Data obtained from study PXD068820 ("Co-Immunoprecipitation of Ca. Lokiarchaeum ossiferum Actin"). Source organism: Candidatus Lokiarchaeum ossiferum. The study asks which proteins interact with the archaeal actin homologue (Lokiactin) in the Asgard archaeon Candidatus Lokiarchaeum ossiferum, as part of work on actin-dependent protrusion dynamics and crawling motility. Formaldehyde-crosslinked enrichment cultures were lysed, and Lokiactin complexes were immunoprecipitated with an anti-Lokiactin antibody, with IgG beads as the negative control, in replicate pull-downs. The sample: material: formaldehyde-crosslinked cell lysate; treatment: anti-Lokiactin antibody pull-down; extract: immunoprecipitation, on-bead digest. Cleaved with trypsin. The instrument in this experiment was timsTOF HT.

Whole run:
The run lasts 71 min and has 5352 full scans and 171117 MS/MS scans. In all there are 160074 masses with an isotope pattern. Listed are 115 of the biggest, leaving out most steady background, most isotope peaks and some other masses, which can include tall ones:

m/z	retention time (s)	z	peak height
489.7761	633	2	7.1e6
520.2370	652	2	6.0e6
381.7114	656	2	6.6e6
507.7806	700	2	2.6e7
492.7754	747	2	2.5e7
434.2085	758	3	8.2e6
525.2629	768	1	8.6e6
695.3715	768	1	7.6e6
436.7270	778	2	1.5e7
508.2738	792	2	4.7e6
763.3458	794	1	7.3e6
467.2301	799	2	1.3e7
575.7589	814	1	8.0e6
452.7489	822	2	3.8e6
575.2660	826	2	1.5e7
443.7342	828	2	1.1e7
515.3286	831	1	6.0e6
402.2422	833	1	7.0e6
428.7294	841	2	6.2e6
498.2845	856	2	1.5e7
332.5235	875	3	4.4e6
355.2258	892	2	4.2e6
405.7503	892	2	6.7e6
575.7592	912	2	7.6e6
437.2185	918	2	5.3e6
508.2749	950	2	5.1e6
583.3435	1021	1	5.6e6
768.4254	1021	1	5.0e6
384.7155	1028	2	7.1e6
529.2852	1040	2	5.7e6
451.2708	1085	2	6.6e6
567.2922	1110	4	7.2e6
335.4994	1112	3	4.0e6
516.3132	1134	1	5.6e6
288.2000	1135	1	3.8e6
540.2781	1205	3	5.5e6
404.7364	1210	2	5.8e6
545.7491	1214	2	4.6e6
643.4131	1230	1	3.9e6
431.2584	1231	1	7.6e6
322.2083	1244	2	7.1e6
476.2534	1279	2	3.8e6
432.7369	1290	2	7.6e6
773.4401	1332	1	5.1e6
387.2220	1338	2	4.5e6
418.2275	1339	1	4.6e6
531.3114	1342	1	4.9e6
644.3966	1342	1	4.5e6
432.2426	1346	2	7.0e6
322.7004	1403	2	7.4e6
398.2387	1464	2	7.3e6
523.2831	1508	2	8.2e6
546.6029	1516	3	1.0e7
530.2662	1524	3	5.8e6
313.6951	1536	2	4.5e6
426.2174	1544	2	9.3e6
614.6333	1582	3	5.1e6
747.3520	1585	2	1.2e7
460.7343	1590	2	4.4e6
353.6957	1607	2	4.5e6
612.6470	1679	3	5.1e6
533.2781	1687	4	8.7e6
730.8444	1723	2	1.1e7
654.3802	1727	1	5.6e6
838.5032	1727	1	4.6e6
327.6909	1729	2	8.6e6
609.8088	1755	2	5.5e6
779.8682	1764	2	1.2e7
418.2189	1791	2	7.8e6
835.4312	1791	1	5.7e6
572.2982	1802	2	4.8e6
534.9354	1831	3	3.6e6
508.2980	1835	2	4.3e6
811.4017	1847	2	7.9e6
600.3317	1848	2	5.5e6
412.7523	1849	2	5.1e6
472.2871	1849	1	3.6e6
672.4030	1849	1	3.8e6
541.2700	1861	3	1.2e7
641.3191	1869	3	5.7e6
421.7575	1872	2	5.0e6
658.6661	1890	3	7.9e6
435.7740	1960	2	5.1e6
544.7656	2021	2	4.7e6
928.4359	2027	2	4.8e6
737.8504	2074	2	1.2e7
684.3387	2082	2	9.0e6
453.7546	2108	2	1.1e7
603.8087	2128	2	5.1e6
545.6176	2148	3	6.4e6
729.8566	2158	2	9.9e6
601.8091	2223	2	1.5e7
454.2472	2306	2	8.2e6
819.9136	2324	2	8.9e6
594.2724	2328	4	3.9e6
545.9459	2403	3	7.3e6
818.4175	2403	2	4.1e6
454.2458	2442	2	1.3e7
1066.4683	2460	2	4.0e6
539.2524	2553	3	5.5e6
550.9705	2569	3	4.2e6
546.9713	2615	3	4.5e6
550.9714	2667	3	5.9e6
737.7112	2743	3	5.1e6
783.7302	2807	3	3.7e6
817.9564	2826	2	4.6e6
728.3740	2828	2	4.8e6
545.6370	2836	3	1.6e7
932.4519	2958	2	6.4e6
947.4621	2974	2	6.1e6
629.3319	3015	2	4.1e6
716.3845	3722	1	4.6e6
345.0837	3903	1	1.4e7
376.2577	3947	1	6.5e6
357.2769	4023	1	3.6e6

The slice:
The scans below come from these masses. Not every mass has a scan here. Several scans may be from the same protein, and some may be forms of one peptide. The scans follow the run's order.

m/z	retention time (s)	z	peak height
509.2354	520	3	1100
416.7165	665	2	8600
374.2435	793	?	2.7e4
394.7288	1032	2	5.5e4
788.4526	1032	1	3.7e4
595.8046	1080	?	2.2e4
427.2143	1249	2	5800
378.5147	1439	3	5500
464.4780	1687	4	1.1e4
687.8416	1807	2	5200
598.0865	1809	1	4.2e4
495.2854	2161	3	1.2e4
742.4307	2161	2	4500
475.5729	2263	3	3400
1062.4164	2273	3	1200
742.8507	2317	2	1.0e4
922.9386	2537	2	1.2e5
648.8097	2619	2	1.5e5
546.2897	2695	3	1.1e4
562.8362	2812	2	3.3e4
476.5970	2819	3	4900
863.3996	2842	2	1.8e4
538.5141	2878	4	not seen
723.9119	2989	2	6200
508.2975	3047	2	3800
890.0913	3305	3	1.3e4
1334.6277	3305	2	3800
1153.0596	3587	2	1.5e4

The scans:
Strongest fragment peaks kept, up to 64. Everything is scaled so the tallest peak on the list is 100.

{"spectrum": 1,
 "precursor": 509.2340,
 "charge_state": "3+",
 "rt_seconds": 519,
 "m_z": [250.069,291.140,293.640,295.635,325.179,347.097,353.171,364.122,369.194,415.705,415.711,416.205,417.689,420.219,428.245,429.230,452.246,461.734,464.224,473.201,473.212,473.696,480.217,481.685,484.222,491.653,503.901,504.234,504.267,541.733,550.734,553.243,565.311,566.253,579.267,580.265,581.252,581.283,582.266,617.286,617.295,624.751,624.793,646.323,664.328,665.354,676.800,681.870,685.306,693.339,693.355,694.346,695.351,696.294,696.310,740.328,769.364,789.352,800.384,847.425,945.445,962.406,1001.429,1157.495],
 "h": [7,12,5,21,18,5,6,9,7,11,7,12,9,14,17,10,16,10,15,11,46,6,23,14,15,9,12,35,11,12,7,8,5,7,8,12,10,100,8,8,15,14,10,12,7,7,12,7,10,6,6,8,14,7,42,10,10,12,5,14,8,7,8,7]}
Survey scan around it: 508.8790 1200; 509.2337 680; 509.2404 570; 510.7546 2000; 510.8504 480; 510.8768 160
Interpretation: GVNRHEHDPDHGR
Assignment confidence: 99%
Source protein: beta-galactosidase (NEF87_002912, A0ABY6HW91)
Assigned peaks: 291.140 = y5++, 369.194 = y3, 415.705 = b7++, 473.201 = y8-NH3++, 473.212 = b8++, 484.222 = y4, 541.733 = y9-NH3++, 579.267 = b10++, 581.283 = y5, 676.800 = y11-NH3++, 685.306 = y11++, 693.339 = b6, 696.310 = y6, 945.445 = b8, 962.406 = y8, 1157.495 = b10

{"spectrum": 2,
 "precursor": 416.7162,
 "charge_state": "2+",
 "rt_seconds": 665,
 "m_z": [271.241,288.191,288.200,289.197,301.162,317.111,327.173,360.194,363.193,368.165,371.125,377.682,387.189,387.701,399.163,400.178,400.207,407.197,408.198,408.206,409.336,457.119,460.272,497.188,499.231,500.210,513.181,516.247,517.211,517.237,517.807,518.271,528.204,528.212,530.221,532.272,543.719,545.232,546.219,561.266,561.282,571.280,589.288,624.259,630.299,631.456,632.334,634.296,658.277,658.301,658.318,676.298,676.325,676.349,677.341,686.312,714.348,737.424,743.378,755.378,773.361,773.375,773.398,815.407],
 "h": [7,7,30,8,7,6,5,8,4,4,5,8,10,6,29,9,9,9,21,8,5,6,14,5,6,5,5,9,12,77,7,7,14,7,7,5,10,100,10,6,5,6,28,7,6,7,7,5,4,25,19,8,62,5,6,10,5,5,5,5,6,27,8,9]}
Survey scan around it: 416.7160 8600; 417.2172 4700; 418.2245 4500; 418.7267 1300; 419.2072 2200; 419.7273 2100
Interpretation: RSGDELR
Assignment confidence: 70%
Source protein: Roadblock/LAMTOR2 domain-containing protein (NEF87_004545, A0ABY6HXW6), if the peptide is right
Assigned peaks: 288.200 = y2, 301.162 = b3, 399.163 = b4-NH3, 408.206 = precursor-NH3++, 517.237 = a5, 528.204 = b5-NH3, 532.272 = y4, 545.232 = b5, 571.280 = y5-H2O, 589.288 = y5, 658.318 = b6, 676.325 = y6

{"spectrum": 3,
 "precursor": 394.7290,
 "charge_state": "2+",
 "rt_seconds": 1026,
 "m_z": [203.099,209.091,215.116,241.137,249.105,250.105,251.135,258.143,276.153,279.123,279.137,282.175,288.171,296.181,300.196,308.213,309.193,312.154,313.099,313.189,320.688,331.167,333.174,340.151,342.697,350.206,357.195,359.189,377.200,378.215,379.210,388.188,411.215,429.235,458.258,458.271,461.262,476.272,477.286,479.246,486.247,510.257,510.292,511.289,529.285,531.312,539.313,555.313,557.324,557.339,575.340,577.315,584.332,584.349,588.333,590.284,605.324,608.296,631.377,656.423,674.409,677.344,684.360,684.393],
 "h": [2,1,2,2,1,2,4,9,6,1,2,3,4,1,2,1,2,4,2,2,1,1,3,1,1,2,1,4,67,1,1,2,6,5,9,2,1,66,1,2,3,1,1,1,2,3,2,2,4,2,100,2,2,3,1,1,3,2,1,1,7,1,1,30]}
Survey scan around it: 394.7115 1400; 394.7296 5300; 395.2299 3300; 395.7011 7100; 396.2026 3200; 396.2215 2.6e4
Interpretation: NVVVTEK
Assignment confidence: 99%
Source protein: CSD domain-containing protein (NEF87_000278, A0ABY6HNC1)
Assigned peaks: 258.143 = y2-H2O, 276.153 = y2, 288.171 = y5++, 313.189 = b3, 359.189 = y3-H2O, 377.200 = y3, 429.235 = int(VVTE), 458.258 = y4-H2O, 476.272 = y4, 557.324 = y5-H2O, 575.340 = y5, 674.409 = y6

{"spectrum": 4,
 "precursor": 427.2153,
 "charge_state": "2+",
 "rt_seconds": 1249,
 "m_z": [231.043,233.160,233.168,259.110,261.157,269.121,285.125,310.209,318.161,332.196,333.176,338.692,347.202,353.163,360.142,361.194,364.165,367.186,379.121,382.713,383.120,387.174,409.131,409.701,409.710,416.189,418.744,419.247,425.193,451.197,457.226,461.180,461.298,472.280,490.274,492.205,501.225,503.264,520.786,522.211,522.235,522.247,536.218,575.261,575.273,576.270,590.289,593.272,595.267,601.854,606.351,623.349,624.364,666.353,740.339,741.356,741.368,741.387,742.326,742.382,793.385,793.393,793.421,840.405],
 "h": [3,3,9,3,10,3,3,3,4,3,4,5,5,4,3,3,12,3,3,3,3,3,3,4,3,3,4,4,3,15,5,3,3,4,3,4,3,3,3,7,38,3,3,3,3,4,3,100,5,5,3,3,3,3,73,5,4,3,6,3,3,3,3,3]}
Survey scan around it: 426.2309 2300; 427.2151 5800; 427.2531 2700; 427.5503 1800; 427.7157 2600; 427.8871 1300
Interpretation: IFAASC(cam)GK
Assignment confidence: 99%
Source protein: Roadblock/LAMTOR2 domain-containing protein (NEF87_004545, A0ABY6HXW6)
Assigned peaks: 233.168 = a2, 261.157 = b2, 332.196 = b3, 364.165 = y3, 451.197 = y4, 522.235 = y5, 575.261 = y6-H2O, 593.272 = y6, 740.339 = y7

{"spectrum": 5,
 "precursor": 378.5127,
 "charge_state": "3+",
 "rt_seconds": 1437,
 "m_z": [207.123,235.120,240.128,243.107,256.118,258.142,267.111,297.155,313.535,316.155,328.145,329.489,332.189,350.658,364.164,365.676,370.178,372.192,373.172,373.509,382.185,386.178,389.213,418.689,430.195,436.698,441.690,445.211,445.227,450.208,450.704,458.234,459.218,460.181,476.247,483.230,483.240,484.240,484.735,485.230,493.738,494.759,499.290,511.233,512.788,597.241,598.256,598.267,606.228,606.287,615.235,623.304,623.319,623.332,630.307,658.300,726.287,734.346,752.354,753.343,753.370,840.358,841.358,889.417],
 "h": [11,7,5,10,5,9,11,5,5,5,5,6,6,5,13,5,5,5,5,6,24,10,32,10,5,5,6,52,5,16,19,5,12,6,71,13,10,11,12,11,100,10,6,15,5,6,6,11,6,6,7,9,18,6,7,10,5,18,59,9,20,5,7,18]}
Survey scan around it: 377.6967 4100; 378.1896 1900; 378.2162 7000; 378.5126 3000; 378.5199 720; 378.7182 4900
Interpretation: FPHEFSGGQK
Assignment confidence: 90%
Source protein: Glucose import ATP-binding protein GlcV (NEF87_000727, A0ABY6HNI6)
Assigned peaks: 207.123 = int(PH-CO), 235.120 = int(PH), 243.107 = int(GGQ), 256.118 = b4++, 258.142 = y2-NH3, 267.111 = int(HE), 332.189 = y3, 364.164 = b6-H2O++, 372.192 = y4-NH3, 373.172 = b6++, 382.185 = b3, 389.213 = y4, 430.195 = b8++, 436.698 = y8-NH3++, 445.211 = y8++, 458.234 = y5-H2O, 459.218 = y5-NH3, 476.247 = y5, 484.735 = y9-H2O++, 485.230 = y9-NH3++, 493.738 = y9++, 511.233 = b4, 606.287 = y6-NH3, 623.319 = y6, 630.307 = a5, 658.300 = b5, 734.346 = y7-H2O, 752.354 = y7, 841.358 = b8-H2O, 889.417 = y8

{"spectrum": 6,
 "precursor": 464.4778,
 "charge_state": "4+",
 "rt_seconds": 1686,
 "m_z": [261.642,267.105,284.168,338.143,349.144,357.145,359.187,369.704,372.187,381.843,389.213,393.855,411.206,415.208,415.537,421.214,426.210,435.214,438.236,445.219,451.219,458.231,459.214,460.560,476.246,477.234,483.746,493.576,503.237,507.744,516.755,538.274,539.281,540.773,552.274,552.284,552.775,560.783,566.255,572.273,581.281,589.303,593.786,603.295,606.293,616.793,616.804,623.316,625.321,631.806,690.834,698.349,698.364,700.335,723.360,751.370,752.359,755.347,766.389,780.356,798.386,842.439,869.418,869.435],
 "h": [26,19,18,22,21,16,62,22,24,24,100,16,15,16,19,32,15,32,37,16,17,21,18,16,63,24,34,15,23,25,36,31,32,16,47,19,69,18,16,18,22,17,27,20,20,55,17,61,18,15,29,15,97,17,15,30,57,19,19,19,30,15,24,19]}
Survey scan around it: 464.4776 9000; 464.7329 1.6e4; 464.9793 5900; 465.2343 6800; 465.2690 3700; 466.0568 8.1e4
Compared with scan 5, this peptide measures about 721.37 Da heavier. The peaks in common include that scan's y4, y5, y6, y7 and y8++. Moved by the same mass, divided by the ion's charge: scan 5's b4++ to 616.793 (b10++ here).
Interpretation: AEHLDRFPHEFSGGQK
Assignment confidence: 99%
Source protein: Glucose import ATP-binding protein GlcV (NEF87_000727, A0ABY6HNI6)
Assigned peaks: 338.143 = b3, 372.187 = y4-NH3, 389.213 = y4, 426.210 = b7-H2O++, 435.214 = b7++, 445.219 = y8++, 458.231 = y5-H2O, 459.214 = y5-NH3, 460.560 = b11+++, 476.246 = y5, 483.746 = b8++, 552.274 = b9++, 566.255 = b5, 606.293 = y6-NH3, 616.793 = b10++, 623.316 = y6, 752.359 = y7, 869.418 = b7

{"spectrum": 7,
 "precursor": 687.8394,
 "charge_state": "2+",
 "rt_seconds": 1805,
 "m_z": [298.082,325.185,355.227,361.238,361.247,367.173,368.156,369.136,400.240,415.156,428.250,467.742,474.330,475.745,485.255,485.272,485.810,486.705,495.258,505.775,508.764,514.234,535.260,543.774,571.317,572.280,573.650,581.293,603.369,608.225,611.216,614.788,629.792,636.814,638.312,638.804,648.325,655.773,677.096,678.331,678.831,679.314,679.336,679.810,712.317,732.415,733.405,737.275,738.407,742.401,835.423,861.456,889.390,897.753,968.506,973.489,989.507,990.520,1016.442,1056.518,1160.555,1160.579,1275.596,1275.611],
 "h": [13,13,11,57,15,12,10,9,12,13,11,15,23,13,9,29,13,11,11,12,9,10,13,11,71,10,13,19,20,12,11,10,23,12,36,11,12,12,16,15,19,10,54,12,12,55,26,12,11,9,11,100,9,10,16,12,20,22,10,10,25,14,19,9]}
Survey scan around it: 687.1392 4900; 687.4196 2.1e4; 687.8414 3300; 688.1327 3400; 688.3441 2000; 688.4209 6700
Interpretation: VDGNQEEEITLK
Assignment confidence: 99%
Source protein: beta-galactosidase (NEF87_002912, A0ABY6HW91)
Assigned peaks: 361.247 = y3, 368.156 = b4-H2O, 369.136 = b4-NH3, 415.156 = int(DGNQ), 474.330 = y4, 495.258 = y8++, 514.234 = b5, 543.774 = y9-NH3++, 572.280 = y10-NH3++, 603.369 = y5, 629.792 = y11-NH3++, 638.312 = y11++, 678.831 = precursor-H2O++, 679.336 = precursor-NH3++, 732.415 = y6, 861.456 = y7, 989.507 = y8, 1160.579 = y10, 1275.611 = y11

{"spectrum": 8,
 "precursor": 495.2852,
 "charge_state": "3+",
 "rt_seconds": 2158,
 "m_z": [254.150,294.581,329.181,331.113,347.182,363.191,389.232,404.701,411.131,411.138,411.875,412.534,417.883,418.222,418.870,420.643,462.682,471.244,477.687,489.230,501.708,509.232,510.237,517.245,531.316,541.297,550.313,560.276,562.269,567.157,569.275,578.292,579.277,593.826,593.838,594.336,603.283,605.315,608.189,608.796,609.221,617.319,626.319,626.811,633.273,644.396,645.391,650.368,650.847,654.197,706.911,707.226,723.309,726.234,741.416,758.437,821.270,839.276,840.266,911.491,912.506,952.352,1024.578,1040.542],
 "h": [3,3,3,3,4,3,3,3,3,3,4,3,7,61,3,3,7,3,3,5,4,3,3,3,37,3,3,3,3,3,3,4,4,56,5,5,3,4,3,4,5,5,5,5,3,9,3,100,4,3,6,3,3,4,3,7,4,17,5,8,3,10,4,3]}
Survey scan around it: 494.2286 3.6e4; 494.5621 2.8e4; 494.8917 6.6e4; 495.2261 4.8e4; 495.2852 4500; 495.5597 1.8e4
Interpretation: ALLSARPAVSEIEK
Assignment confidence: 90%
Source protein: Glucose import ATP-binding protein GlcV (NEF87_000727, A0ABY6HNI6)
Assigned peaks: 550.313 = y10++, 593.826 = y11++, 605.315 = y5, 650.368 = y12++, 706.911 = y13++

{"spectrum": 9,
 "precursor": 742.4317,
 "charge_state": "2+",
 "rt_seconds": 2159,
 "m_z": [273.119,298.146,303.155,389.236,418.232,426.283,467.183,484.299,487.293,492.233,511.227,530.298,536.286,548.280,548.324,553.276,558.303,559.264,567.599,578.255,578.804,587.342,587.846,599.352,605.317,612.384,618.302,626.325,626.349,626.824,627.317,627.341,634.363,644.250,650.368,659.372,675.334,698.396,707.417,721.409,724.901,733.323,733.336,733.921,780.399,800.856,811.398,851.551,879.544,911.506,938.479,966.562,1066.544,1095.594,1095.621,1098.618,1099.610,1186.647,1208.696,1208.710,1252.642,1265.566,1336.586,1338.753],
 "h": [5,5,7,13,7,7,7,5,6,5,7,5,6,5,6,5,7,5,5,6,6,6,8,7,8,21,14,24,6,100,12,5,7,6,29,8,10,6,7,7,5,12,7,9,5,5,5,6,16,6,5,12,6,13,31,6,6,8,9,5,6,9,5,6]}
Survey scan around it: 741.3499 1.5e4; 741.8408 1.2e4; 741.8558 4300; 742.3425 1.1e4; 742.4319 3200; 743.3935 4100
Interpretation: ALLSARPAVSEIEK
Assignment confidence: 99%
Source protein: Glucose import ATP-binding protein GlcV (NEF87_000727, A0ABY6HNI6)
Assigned peaks: 389.236 = y3, 605.317 = y5, 612.384 = b6, 650.368 = y12++, 698.396 = y13-NH3++, 733.921 = precursor-NH3++, 851.551 = a9, 879.544 = b9, 966.562 = b10, 1095.621 = b11, 1099.610 = y10, 1186.647 = y11, 1208.696 = b12

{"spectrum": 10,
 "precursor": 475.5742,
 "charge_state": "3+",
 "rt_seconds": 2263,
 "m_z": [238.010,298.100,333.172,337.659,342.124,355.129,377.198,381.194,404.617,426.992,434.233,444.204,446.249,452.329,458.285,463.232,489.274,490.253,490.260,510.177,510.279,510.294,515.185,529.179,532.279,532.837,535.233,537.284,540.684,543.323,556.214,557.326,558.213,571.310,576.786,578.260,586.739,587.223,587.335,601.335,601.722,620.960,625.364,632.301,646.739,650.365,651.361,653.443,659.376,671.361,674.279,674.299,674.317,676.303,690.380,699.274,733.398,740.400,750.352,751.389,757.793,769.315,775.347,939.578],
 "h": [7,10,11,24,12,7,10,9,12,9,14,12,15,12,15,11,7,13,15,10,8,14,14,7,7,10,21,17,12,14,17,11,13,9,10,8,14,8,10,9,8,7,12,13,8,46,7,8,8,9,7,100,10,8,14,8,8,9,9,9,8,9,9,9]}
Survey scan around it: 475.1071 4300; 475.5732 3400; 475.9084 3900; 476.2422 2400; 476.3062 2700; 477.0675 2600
Interpretation: KGFGFITPDEGEK
Assignment confidence: 90%
Source protein: CSD domain-containing protein (NEF87_000278, A0ABY6HNC1)
Assigned peaks: 333.172 = y3, 337.659 = y6++, 444.204 = y4-H2O, 537.284 = b5, 650.365 = b6, 674.299 = y6, 733.398 = b7-H2O, 775.347 = y7

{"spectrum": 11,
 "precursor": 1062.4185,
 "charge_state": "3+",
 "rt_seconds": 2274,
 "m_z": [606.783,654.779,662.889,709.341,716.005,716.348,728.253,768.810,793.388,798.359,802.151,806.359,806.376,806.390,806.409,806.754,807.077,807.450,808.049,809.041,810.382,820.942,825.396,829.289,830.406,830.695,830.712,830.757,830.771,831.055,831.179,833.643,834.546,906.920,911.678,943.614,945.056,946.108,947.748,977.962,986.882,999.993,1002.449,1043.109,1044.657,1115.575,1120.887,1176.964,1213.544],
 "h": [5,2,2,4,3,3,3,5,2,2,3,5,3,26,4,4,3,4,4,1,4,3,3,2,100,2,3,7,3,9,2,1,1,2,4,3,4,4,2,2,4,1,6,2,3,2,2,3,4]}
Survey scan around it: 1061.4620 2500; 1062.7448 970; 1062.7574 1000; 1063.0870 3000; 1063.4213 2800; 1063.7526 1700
Interpretation: unidentified

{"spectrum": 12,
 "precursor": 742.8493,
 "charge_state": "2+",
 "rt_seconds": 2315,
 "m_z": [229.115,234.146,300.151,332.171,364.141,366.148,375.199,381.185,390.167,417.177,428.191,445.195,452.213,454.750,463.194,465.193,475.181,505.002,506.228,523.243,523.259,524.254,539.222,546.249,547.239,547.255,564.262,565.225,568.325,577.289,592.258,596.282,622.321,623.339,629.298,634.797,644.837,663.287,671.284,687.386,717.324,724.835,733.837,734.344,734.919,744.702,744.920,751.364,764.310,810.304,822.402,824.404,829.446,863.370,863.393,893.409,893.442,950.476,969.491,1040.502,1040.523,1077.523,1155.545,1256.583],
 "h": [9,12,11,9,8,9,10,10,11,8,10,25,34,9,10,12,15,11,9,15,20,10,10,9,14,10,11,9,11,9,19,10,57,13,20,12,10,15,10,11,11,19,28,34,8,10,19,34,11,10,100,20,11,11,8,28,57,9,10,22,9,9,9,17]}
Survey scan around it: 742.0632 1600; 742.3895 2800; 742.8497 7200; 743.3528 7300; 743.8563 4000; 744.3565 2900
Interpretation: no peptide assigned

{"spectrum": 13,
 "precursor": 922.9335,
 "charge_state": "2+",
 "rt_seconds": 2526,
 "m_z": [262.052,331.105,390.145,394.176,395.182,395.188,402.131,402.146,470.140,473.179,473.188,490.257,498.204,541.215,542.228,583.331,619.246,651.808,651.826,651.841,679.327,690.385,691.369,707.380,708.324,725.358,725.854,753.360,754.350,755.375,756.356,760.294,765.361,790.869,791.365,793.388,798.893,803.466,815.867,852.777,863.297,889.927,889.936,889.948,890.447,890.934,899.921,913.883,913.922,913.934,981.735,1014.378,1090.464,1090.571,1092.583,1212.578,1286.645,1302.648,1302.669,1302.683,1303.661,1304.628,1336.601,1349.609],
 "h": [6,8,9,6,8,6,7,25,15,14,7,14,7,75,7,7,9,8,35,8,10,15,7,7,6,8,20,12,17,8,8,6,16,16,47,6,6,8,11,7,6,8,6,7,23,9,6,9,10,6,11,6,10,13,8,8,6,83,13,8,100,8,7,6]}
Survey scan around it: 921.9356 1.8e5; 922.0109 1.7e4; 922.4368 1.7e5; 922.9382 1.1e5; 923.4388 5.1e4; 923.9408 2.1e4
Interpretation: none found

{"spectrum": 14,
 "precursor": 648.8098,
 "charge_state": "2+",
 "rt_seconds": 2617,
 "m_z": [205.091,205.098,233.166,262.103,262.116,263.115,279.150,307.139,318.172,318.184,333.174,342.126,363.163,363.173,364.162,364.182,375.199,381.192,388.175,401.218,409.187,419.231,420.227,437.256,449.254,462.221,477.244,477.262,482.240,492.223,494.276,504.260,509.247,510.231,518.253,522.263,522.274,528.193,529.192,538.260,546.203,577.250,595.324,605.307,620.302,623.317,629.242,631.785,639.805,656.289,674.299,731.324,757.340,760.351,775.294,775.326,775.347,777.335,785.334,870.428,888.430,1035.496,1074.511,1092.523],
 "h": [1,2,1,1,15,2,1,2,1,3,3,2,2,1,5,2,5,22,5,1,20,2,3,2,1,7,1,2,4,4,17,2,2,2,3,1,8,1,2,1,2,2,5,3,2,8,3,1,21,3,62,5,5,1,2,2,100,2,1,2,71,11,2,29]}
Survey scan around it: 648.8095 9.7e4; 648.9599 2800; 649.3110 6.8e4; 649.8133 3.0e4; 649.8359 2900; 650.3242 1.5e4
Compared with scan 10, this peptide measures about 128.10 Da lighter. The peaks in common include scan 10's y3, y6 and y7. Moved by the same mass: scan 10's b5 to 409.187 (b4 here), b6 to 522.274 (b5 here).
Interpretation: GFGFITPDEGEK
Assignment confidence: 99%
Source protein: CSD domain-containing protein (NEF87_000278, A0ABY6HNC1)
Assigned peaks: 205.098 = b2, 262.116 = b3, 318.184 = int(GFI), 333.174 = y3, 381.192 = a4, 388.175 = y7++, 409.187 = b4, 419.231 = int(GFIT), 462.221 = y4, 494.276 = a5, 504.260 = b5-H2O, 509.247 = y9-H2O++, 518.253 = y9++, 522.274 = b5, 528.193 = int(PDEGE), 538.260 = y10-NH3++, 577.250 = y5, 595.324 = a6, 605.307 = b6-H2O, 620.302 = y11++, 623.317 = b6, 639.805 = precursor-H2O++, 656.289 = y6-H2O, 674.299 = y6, 757.340 = y7-H2O, 775.347 = y7, 870.428 = y8-H2O, 888.430 = y8, 1035.496 = y9, 1074.511 = y10-H2O, 1092.523 = y10

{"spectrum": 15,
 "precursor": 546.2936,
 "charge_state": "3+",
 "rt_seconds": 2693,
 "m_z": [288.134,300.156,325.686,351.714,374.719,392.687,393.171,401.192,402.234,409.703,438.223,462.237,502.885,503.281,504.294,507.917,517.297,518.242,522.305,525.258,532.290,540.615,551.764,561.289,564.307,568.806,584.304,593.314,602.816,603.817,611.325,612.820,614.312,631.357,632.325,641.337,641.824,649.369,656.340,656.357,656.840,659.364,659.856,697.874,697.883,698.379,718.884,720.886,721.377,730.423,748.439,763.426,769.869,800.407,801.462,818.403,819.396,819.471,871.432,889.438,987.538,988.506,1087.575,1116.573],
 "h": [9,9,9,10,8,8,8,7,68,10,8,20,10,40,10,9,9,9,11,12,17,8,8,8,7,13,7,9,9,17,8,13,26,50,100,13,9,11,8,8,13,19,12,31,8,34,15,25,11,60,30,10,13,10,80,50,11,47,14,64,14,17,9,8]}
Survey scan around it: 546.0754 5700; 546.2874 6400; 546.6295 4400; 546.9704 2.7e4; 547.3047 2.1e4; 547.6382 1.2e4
Interpretation: ELLGHVVAWETPTGK
Assignment confidence: 99%
Source protein: 50S ribosomal protein L35Ae (NEF87_004526, A0ABY6I094)
Assigned peaks: 300.156 = int(TPT), 374.719 = b7++, 401.192 = y7-NH3++, 402.234 = y4, 409.703 = y7++, 503.281 = y5, 532.290 = b5-H2O, 540.615 = precursor-NH3+++, 603.817 = y11-H2O++, 612.820 = y11++, 614.312 = y6-H2O, 631.357 = b6-H2O, 632.325 = y6, 641.337 = y12++, 649.369 = b6, 697.874 = y13++, 698.379 = y13++ isotope, 730.423 = b7-H2O, 748.439 = b7, 801.462 = b8-H2O, 818.403 = y7, 819.471 = b8, 871.432 = y8-H2O, 889.438 = y8, 987.538 = b9-H2O, 988.506 = y9, 1087.575 = y10, 1116.573 = b10-H2O

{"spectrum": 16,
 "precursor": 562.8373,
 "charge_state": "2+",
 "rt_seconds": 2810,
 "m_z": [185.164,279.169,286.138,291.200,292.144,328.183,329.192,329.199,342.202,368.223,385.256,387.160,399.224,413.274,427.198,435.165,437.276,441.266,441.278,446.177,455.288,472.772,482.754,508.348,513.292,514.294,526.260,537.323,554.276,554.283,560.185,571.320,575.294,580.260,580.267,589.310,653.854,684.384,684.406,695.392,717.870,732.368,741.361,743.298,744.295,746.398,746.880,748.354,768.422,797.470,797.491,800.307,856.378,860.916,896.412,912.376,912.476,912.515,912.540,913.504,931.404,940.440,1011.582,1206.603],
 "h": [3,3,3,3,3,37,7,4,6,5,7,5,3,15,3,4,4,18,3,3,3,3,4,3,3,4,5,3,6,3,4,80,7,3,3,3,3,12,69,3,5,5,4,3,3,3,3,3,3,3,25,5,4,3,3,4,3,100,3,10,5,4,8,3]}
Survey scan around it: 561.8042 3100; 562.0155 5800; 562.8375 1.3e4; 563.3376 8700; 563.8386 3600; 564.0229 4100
Interpretation: IVDIIGEPLR
Assignment confidence: 99%
Source protein: Glucose import ATP-binding protein GlcV (NEF87_000727, A0ABY6HNI6)
Assigned peaks: 185.164 = a2, 328.183 = b3, 342.202 = int(DII), 368.223 = y3-NH3, 385.256 = y3, 399.224 = int(DIIG), 413.274 = a4, 441.266 = b4, 514.294 = y4, 554.283 = y5-NH3, 571.320 = y5, 684.406 = y6, 797.491 = y7, 912.515 = y8, 1011.582 = y9

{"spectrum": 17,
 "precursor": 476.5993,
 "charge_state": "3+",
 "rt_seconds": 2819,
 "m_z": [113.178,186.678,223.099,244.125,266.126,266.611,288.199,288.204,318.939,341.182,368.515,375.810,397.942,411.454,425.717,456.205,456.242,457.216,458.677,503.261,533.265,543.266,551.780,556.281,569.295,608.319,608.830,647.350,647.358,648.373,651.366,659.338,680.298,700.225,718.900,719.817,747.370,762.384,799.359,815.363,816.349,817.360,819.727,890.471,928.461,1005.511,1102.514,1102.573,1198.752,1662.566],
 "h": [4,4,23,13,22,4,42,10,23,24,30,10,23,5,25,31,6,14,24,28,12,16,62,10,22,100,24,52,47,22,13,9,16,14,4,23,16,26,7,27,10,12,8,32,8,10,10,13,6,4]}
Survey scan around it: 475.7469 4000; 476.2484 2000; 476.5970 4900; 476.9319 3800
Interpretation: VILPDKDPFDIR
Assignment confidence: 99%
Source protein: FUZ/MON1/HPS1 first Longin domain-containing protein (NEF87_003028, A0ABY6HTR3)
Assigned peaks: 288.204 = y2, 341.182 = int(PDK), 503.261 = y8++, 533.265 = y4-NH3, 543.266 = y9-NH3++, 551.780 = y9++, 608.319 = y10++, 647.350 = y5, 762.384 = y6, 890.471 = y7, 1005.511 = y8, 1102.573 = y9

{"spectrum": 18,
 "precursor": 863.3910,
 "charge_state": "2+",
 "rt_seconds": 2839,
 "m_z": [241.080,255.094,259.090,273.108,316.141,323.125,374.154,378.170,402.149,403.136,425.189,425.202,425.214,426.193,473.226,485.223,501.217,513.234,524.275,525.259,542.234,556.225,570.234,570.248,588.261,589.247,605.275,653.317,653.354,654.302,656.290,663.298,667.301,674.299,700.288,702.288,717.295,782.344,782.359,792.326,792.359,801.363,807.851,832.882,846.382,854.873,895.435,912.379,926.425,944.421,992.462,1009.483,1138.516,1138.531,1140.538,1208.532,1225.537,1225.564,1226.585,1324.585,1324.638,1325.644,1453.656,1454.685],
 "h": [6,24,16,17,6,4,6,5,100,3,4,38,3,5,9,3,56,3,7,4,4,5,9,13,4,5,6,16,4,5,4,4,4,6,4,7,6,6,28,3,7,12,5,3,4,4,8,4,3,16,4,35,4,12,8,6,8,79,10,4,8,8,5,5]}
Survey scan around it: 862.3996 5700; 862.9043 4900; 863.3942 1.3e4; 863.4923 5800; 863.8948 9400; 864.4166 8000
Interpretation: (ac)-TEEVSENIEEVYDK
Assignment confidence: 99%
Source protein: Glucose import ATP-binding protein GlcV (NEF87_000727, A0ABY6HNI6)
Assigned peaks: 241.080 = int(EE-H2O), 255.094 = b2-H2O, 259.090 = int(EE), 273.108 = b2, 374.154 = a3, 402.149 = b3, 425.202 = y3, 473.226 = a4, 501.217 = b4, 524.275 = y4, 570.234 = b5-H2O, 588.261 = b5, 653.317 = y5, 654.302 = y11-NH3++, 717.295 = b6, 782.359 = y6, 854.873 = precursor-NH3++, 895.435 = y7, 926.425 = b8-H2O, 944.421 = b8, 992.462 = y8-NH3, 1009.483 = y8, 1138.531 = y9, 1208.532 = y10-NH3, 1225.564 = y10, 1324.638 = y11, 1325.644 = y11 isotope, 1453.656 = y12

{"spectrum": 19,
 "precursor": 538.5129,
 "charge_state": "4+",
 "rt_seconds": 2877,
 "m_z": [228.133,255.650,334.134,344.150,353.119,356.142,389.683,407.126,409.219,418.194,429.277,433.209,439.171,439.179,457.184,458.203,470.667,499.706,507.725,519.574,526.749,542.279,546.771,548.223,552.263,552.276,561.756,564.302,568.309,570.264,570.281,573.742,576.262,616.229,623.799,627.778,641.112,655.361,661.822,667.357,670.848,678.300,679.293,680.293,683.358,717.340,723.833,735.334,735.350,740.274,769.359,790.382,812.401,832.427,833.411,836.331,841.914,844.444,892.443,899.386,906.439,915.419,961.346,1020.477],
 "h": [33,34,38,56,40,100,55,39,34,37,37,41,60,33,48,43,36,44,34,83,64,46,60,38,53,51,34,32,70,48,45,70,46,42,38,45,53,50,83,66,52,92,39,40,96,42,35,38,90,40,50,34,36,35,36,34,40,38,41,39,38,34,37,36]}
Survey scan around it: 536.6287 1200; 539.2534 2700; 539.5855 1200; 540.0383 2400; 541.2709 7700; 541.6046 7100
Interpretation: IPEETILTDSHHVWC(cam)WK
Assignment confidence: 99%
Source protein: Glucose import ATP-binding protein GlcV (NEF87_000727, A0ABY6HNI6)
Assigned peaks: 389.683 = y5++, 526.749 = y7++, 542.279 = a5, 552.263 = b5-H2O, 561.756 = y8-NH3++, 570.264 = y8++, 570.281 = b5, 627.778 = y9++, 655.361 = a6, 678.300 = y10++, 679.293 = y4, 683.358 = b6, 833.411 = y13-NH3++, 841.914 = y13++, 906.439 = y14++, 915.419 = y6

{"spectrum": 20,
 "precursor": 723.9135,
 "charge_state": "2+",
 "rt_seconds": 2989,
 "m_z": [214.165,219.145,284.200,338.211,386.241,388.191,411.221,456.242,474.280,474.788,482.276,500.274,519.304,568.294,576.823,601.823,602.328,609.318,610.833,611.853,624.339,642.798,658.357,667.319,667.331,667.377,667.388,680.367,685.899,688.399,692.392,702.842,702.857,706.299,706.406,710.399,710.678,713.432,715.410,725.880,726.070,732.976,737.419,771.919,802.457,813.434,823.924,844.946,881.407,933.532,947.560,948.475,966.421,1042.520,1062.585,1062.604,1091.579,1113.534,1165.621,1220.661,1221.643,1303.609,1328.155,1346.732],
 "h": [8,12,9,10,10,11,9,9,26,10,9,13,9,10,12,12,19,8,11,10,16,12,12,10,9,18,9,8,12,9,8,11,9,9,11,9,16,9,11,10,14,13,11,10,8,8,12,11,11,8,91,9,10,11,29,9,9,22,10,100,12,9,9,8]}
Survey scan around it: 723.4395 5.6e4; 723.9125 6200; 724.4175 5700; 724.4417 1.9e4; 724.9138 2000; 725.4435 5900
Interpretation: LIGTDPLLQSYVK
Assignment confidence: 99%
Source protein: beta-galactosidase (NEF87_002912, A0ABY6HW91)
Assigned peaks: 284.200 = b3, 474.280 = y8++, 500.274 = b5, 601.823 = y11-H2O++, 602.328 = y11-NH3++, 610.833 = y11++, 624.339 = y5, 667.377 = y12++, 692.392 = b7-H2O, 715.410 = precursor-NH3++, 737.419 = y6, 933.532 = b9-H2O, 947.560 = y8, 1062.585 = y9, 1220.661 = y11

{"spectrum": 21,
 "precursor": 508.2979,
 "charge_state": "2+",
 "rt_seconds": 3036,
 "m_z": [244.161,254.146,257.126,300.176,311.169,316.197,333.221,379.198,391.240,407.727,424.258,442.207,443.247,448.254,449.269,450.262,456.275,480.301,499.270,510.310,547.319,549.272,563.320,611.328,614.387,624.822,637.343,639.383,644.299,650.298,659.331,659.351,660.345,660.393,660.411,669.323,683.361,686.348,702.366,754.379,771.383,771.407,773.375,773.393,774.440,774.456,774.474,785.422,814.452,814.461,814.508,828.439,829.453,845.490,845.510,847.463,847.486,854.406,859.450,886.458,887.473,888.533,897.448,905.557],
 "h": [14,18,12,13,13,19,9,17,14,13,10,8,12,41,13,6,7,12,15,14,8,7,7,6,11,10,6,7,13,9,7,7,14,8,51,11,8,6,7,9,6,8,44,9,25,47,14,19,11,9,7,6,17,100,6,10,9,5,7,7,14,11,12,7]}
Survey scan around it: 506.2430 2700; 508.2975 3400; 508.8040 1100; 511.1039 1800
Interpretation: GLANLVGIMK
Assignment confidence: 99%
Source protein: beta-galactosidase (NEF87_002912, A0ABY6HW91)
Assigned peaks: 391.240 = y3, 448.254 = y4, 547.319 = y5, 660.411 = y6, 774.456 = y7, 845.490 = y8

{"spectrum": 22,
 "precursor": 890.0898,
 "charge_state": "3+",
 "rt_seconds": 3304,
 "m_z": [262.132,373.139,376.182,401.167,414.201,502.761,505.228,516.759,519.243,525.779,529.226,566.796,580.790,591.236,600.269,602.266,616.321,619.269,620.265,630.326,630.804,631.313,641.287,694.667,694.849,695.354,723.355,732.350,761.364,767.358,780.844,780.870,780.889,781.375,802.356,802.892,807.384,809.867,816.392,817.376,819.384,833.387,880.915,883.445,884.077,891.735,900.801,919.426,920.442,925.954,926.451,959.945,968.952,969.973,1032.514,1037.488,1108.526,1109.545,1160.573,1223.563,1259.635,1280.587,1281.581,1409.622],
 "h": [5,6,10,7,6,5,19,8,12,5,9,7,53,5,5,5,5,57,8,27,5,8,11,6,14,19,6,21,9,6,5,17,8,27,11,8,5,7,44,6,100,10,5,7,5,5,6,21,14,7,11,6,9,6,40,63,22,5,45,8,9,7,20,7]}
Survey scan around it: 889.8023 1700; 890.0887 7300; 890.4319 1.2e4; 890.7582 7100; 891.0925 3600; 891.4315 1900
Interpretation: DVFVHYSAIQVEGDAFASLNENDK
Assignment confidence: 99%
Source protein: CSD domain-containing protein (NEF87_000278, A0ABY6HNC1)
Assigned peaks: 376.182 = y3, 401.167 = int(VEGD), 414.201 = int(QVEG), 505.228 = y4, 516.759 = b9++, 519.243 = y9++, 580.790 = b10++, 619.269 = y5, 630.326 = b11++, 694.849 = b12++, 695.354 = b12++ isotope, 723.355 = b13++, 732.350 = y6, 761.364 = b6, 780.870 = b14++, 781.375 = b14++ isotope, 802.356 = y7-NH3, 807.384 = b15-H2O++, 809.867 = y15-H2O++, 816.392 = b15++, 819.384 = y7, 880.915 = b16-H2O++, 884.077 = precursor-H2O+++, 919.426 = b8, 959.945 = b18-H2O++, 968.952 = b18++, 1032.514 = b9, 1037.488 = y9, 1108.526 = y10, 1160.573 = b10, 1223.563 = y11, 1259.635 = b11, 1280.587 = y12, 1409.622 = y13

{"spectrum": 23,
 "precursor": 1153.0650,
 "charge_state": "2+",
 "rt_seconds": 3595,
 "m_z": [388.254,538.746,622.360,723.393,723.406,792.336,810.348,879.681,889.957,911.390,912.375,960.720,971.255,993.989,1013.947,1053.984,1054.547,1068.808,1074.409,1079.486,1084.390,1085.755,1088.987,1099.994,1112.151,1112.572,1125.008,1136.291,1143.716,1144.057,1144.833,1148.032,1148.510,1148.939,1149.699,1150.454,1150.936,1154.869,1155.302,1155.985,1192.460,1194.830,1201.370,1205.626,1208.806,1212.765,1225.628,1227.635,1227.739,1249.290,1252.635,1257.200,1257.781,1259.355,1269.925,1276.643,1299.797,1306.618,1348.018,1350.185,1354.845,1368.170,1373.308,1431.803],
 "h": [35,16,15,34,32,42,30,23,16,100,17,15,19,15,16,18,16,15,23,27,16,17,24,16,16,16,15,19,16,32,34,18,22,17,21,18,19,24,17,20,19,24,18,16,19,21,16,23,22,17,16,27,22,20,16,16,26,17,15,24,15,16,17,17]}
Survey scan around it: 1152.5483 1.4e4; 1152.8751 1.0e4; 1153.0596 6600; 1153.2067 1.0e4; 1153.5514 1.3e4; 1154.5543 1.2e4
Interpretation: VGYSQGSMTPAEFNITSFIQK
Assignment confidence: 90%
Source protein: beta-galactosidase (NEF87_002912, A0ABY6HW91)
Assigned peaks: 388.254 = y3, 622.360 = y5, 723.406 = y6, 792.336 = b8-H2O, 810.348 = b8, 911.390 = b9, 1079.486 = b11, 1144.057 = precursor-H2O++

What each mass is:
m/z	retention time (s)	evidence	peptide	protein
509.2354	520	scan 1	GVNRHEHDPDHGR	beta-galactosidase (A0ABY6HW91)
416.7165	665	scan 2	RSGDELR (uncertain)	Roadblock/LAMTOR2 domain-containing protein (A0ABY6HXW6), if the peptide is right
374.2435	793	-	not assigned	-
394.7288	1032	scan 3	NVVVTEK	CSD domain-containing protein (A0ABY6HNC1)
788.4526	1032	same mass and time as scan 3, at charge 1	NVVVTEK	CSD domain-containing protein (A0ABY6HNC1)
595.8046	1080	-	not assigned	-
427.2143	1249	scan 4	IFAASC(cam)GK	Roadblock/LAMTOR2 domain-containing protein (A0ABY6HXW6)
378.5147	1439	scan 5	FPHEFSGGQK	Glucose import ATP-binding protein GlcV (A0ABY6HNI6)
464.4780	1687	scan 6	AEHLDRFPHEFSGGQK	Glucose import ATP-binding protein GlcV (A0ABY6HNI6)
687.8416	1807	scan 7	VDGNQEEEITLK	beta-galactosidase (A0ABY6HW91)
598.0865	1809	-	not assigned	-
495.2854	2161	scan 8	ALLSARPAVSEIEK	Glucose import ATP-binding protein GlcV (A0ABY6HNI6)
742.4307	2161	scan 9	ALLSARPAVSEIEK	Glucose import ATP-binding protein GlcV (A0ABY6HNI6)
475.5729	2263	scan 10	KGFGFITPDEGEK	CSD domain-containing protein (A0ABY6HNC1)
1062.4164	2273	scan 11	not assigned	-
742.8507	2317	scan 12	not assigned	-
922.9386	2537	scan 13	not assigned	-
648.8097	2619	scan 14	GFGFITPDEGEK	CSD domain-containing protein (A0ABY6HNC1)
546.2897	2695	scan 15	ELLGHVVAWETPTGK	50S ribosomal protein L35Ae (A0ABY6I094)
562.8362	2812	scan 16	IVDIIGEPLR	Glucose import ATP-binding protein GlcV (A0ABY6HNI6)
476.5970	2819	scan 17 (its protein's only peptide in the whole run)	VILPDKDPFDIR	FUZ/MON1/HPS1 first Longin domain-containing protein (A0ABY6HTR3) (rests on one peptide)
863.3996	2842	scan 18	(ac)-TEEVSENIEEVYDK	Glucose import ATP-binding protein GlcV (A0ABY6HNI6)
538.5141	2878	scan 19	IPEETILTDSHHVWC(cam)WK	Glucose import ATP-binding protein GlcV (A0ABY6HNI6)
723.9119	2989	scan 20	LIGTDPLLQSYVK	beta-galactosidase (A0ABY6HW91)
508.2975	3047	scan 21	GLANLVGIMK	beta-galactosidase (A0ABY6HW91)
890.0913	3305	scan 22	DVFVHYSAIQVEGDAFASLNENDK	CSD domain-containing protein (A0ABY6HNC1)
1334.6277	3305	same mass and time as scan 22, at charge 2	DVFVHYSAIQVEGDAFASLNENDK	CSD domain-containing protein (A0ABY6HNC1)
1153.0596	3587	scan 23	VGYSQGSMTPAEFNITSFIQK	beta-galactosidase (A0ABY6HW91)

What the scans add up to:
- Scans 1, 7, 20, 21 and 23: 5 peptides of beta-galactosidase (NEF87_002912, A0ABY6HW91). These scans cover residues 157-177, 268-292, 353-365 and 805-814 of its 1051 residues.
- Scans 3, 10, 14 and 22: 4 peptides of CSD domain-containing protein (NEF87_000278, A0ABY6HNC1). These scans cover residues 13-49 and 65-71 of its 84 residues.
- Scans 5, 6, 8, 9, 16, 18 and 19: 6 peptides of Glucose import ATP-binding protein GlcV (NEF87_000727, A0ABY6HNI6). These scans cover residues 2-15, 125-134, 160-175, 268-281 and 319-335 of its 340 residues.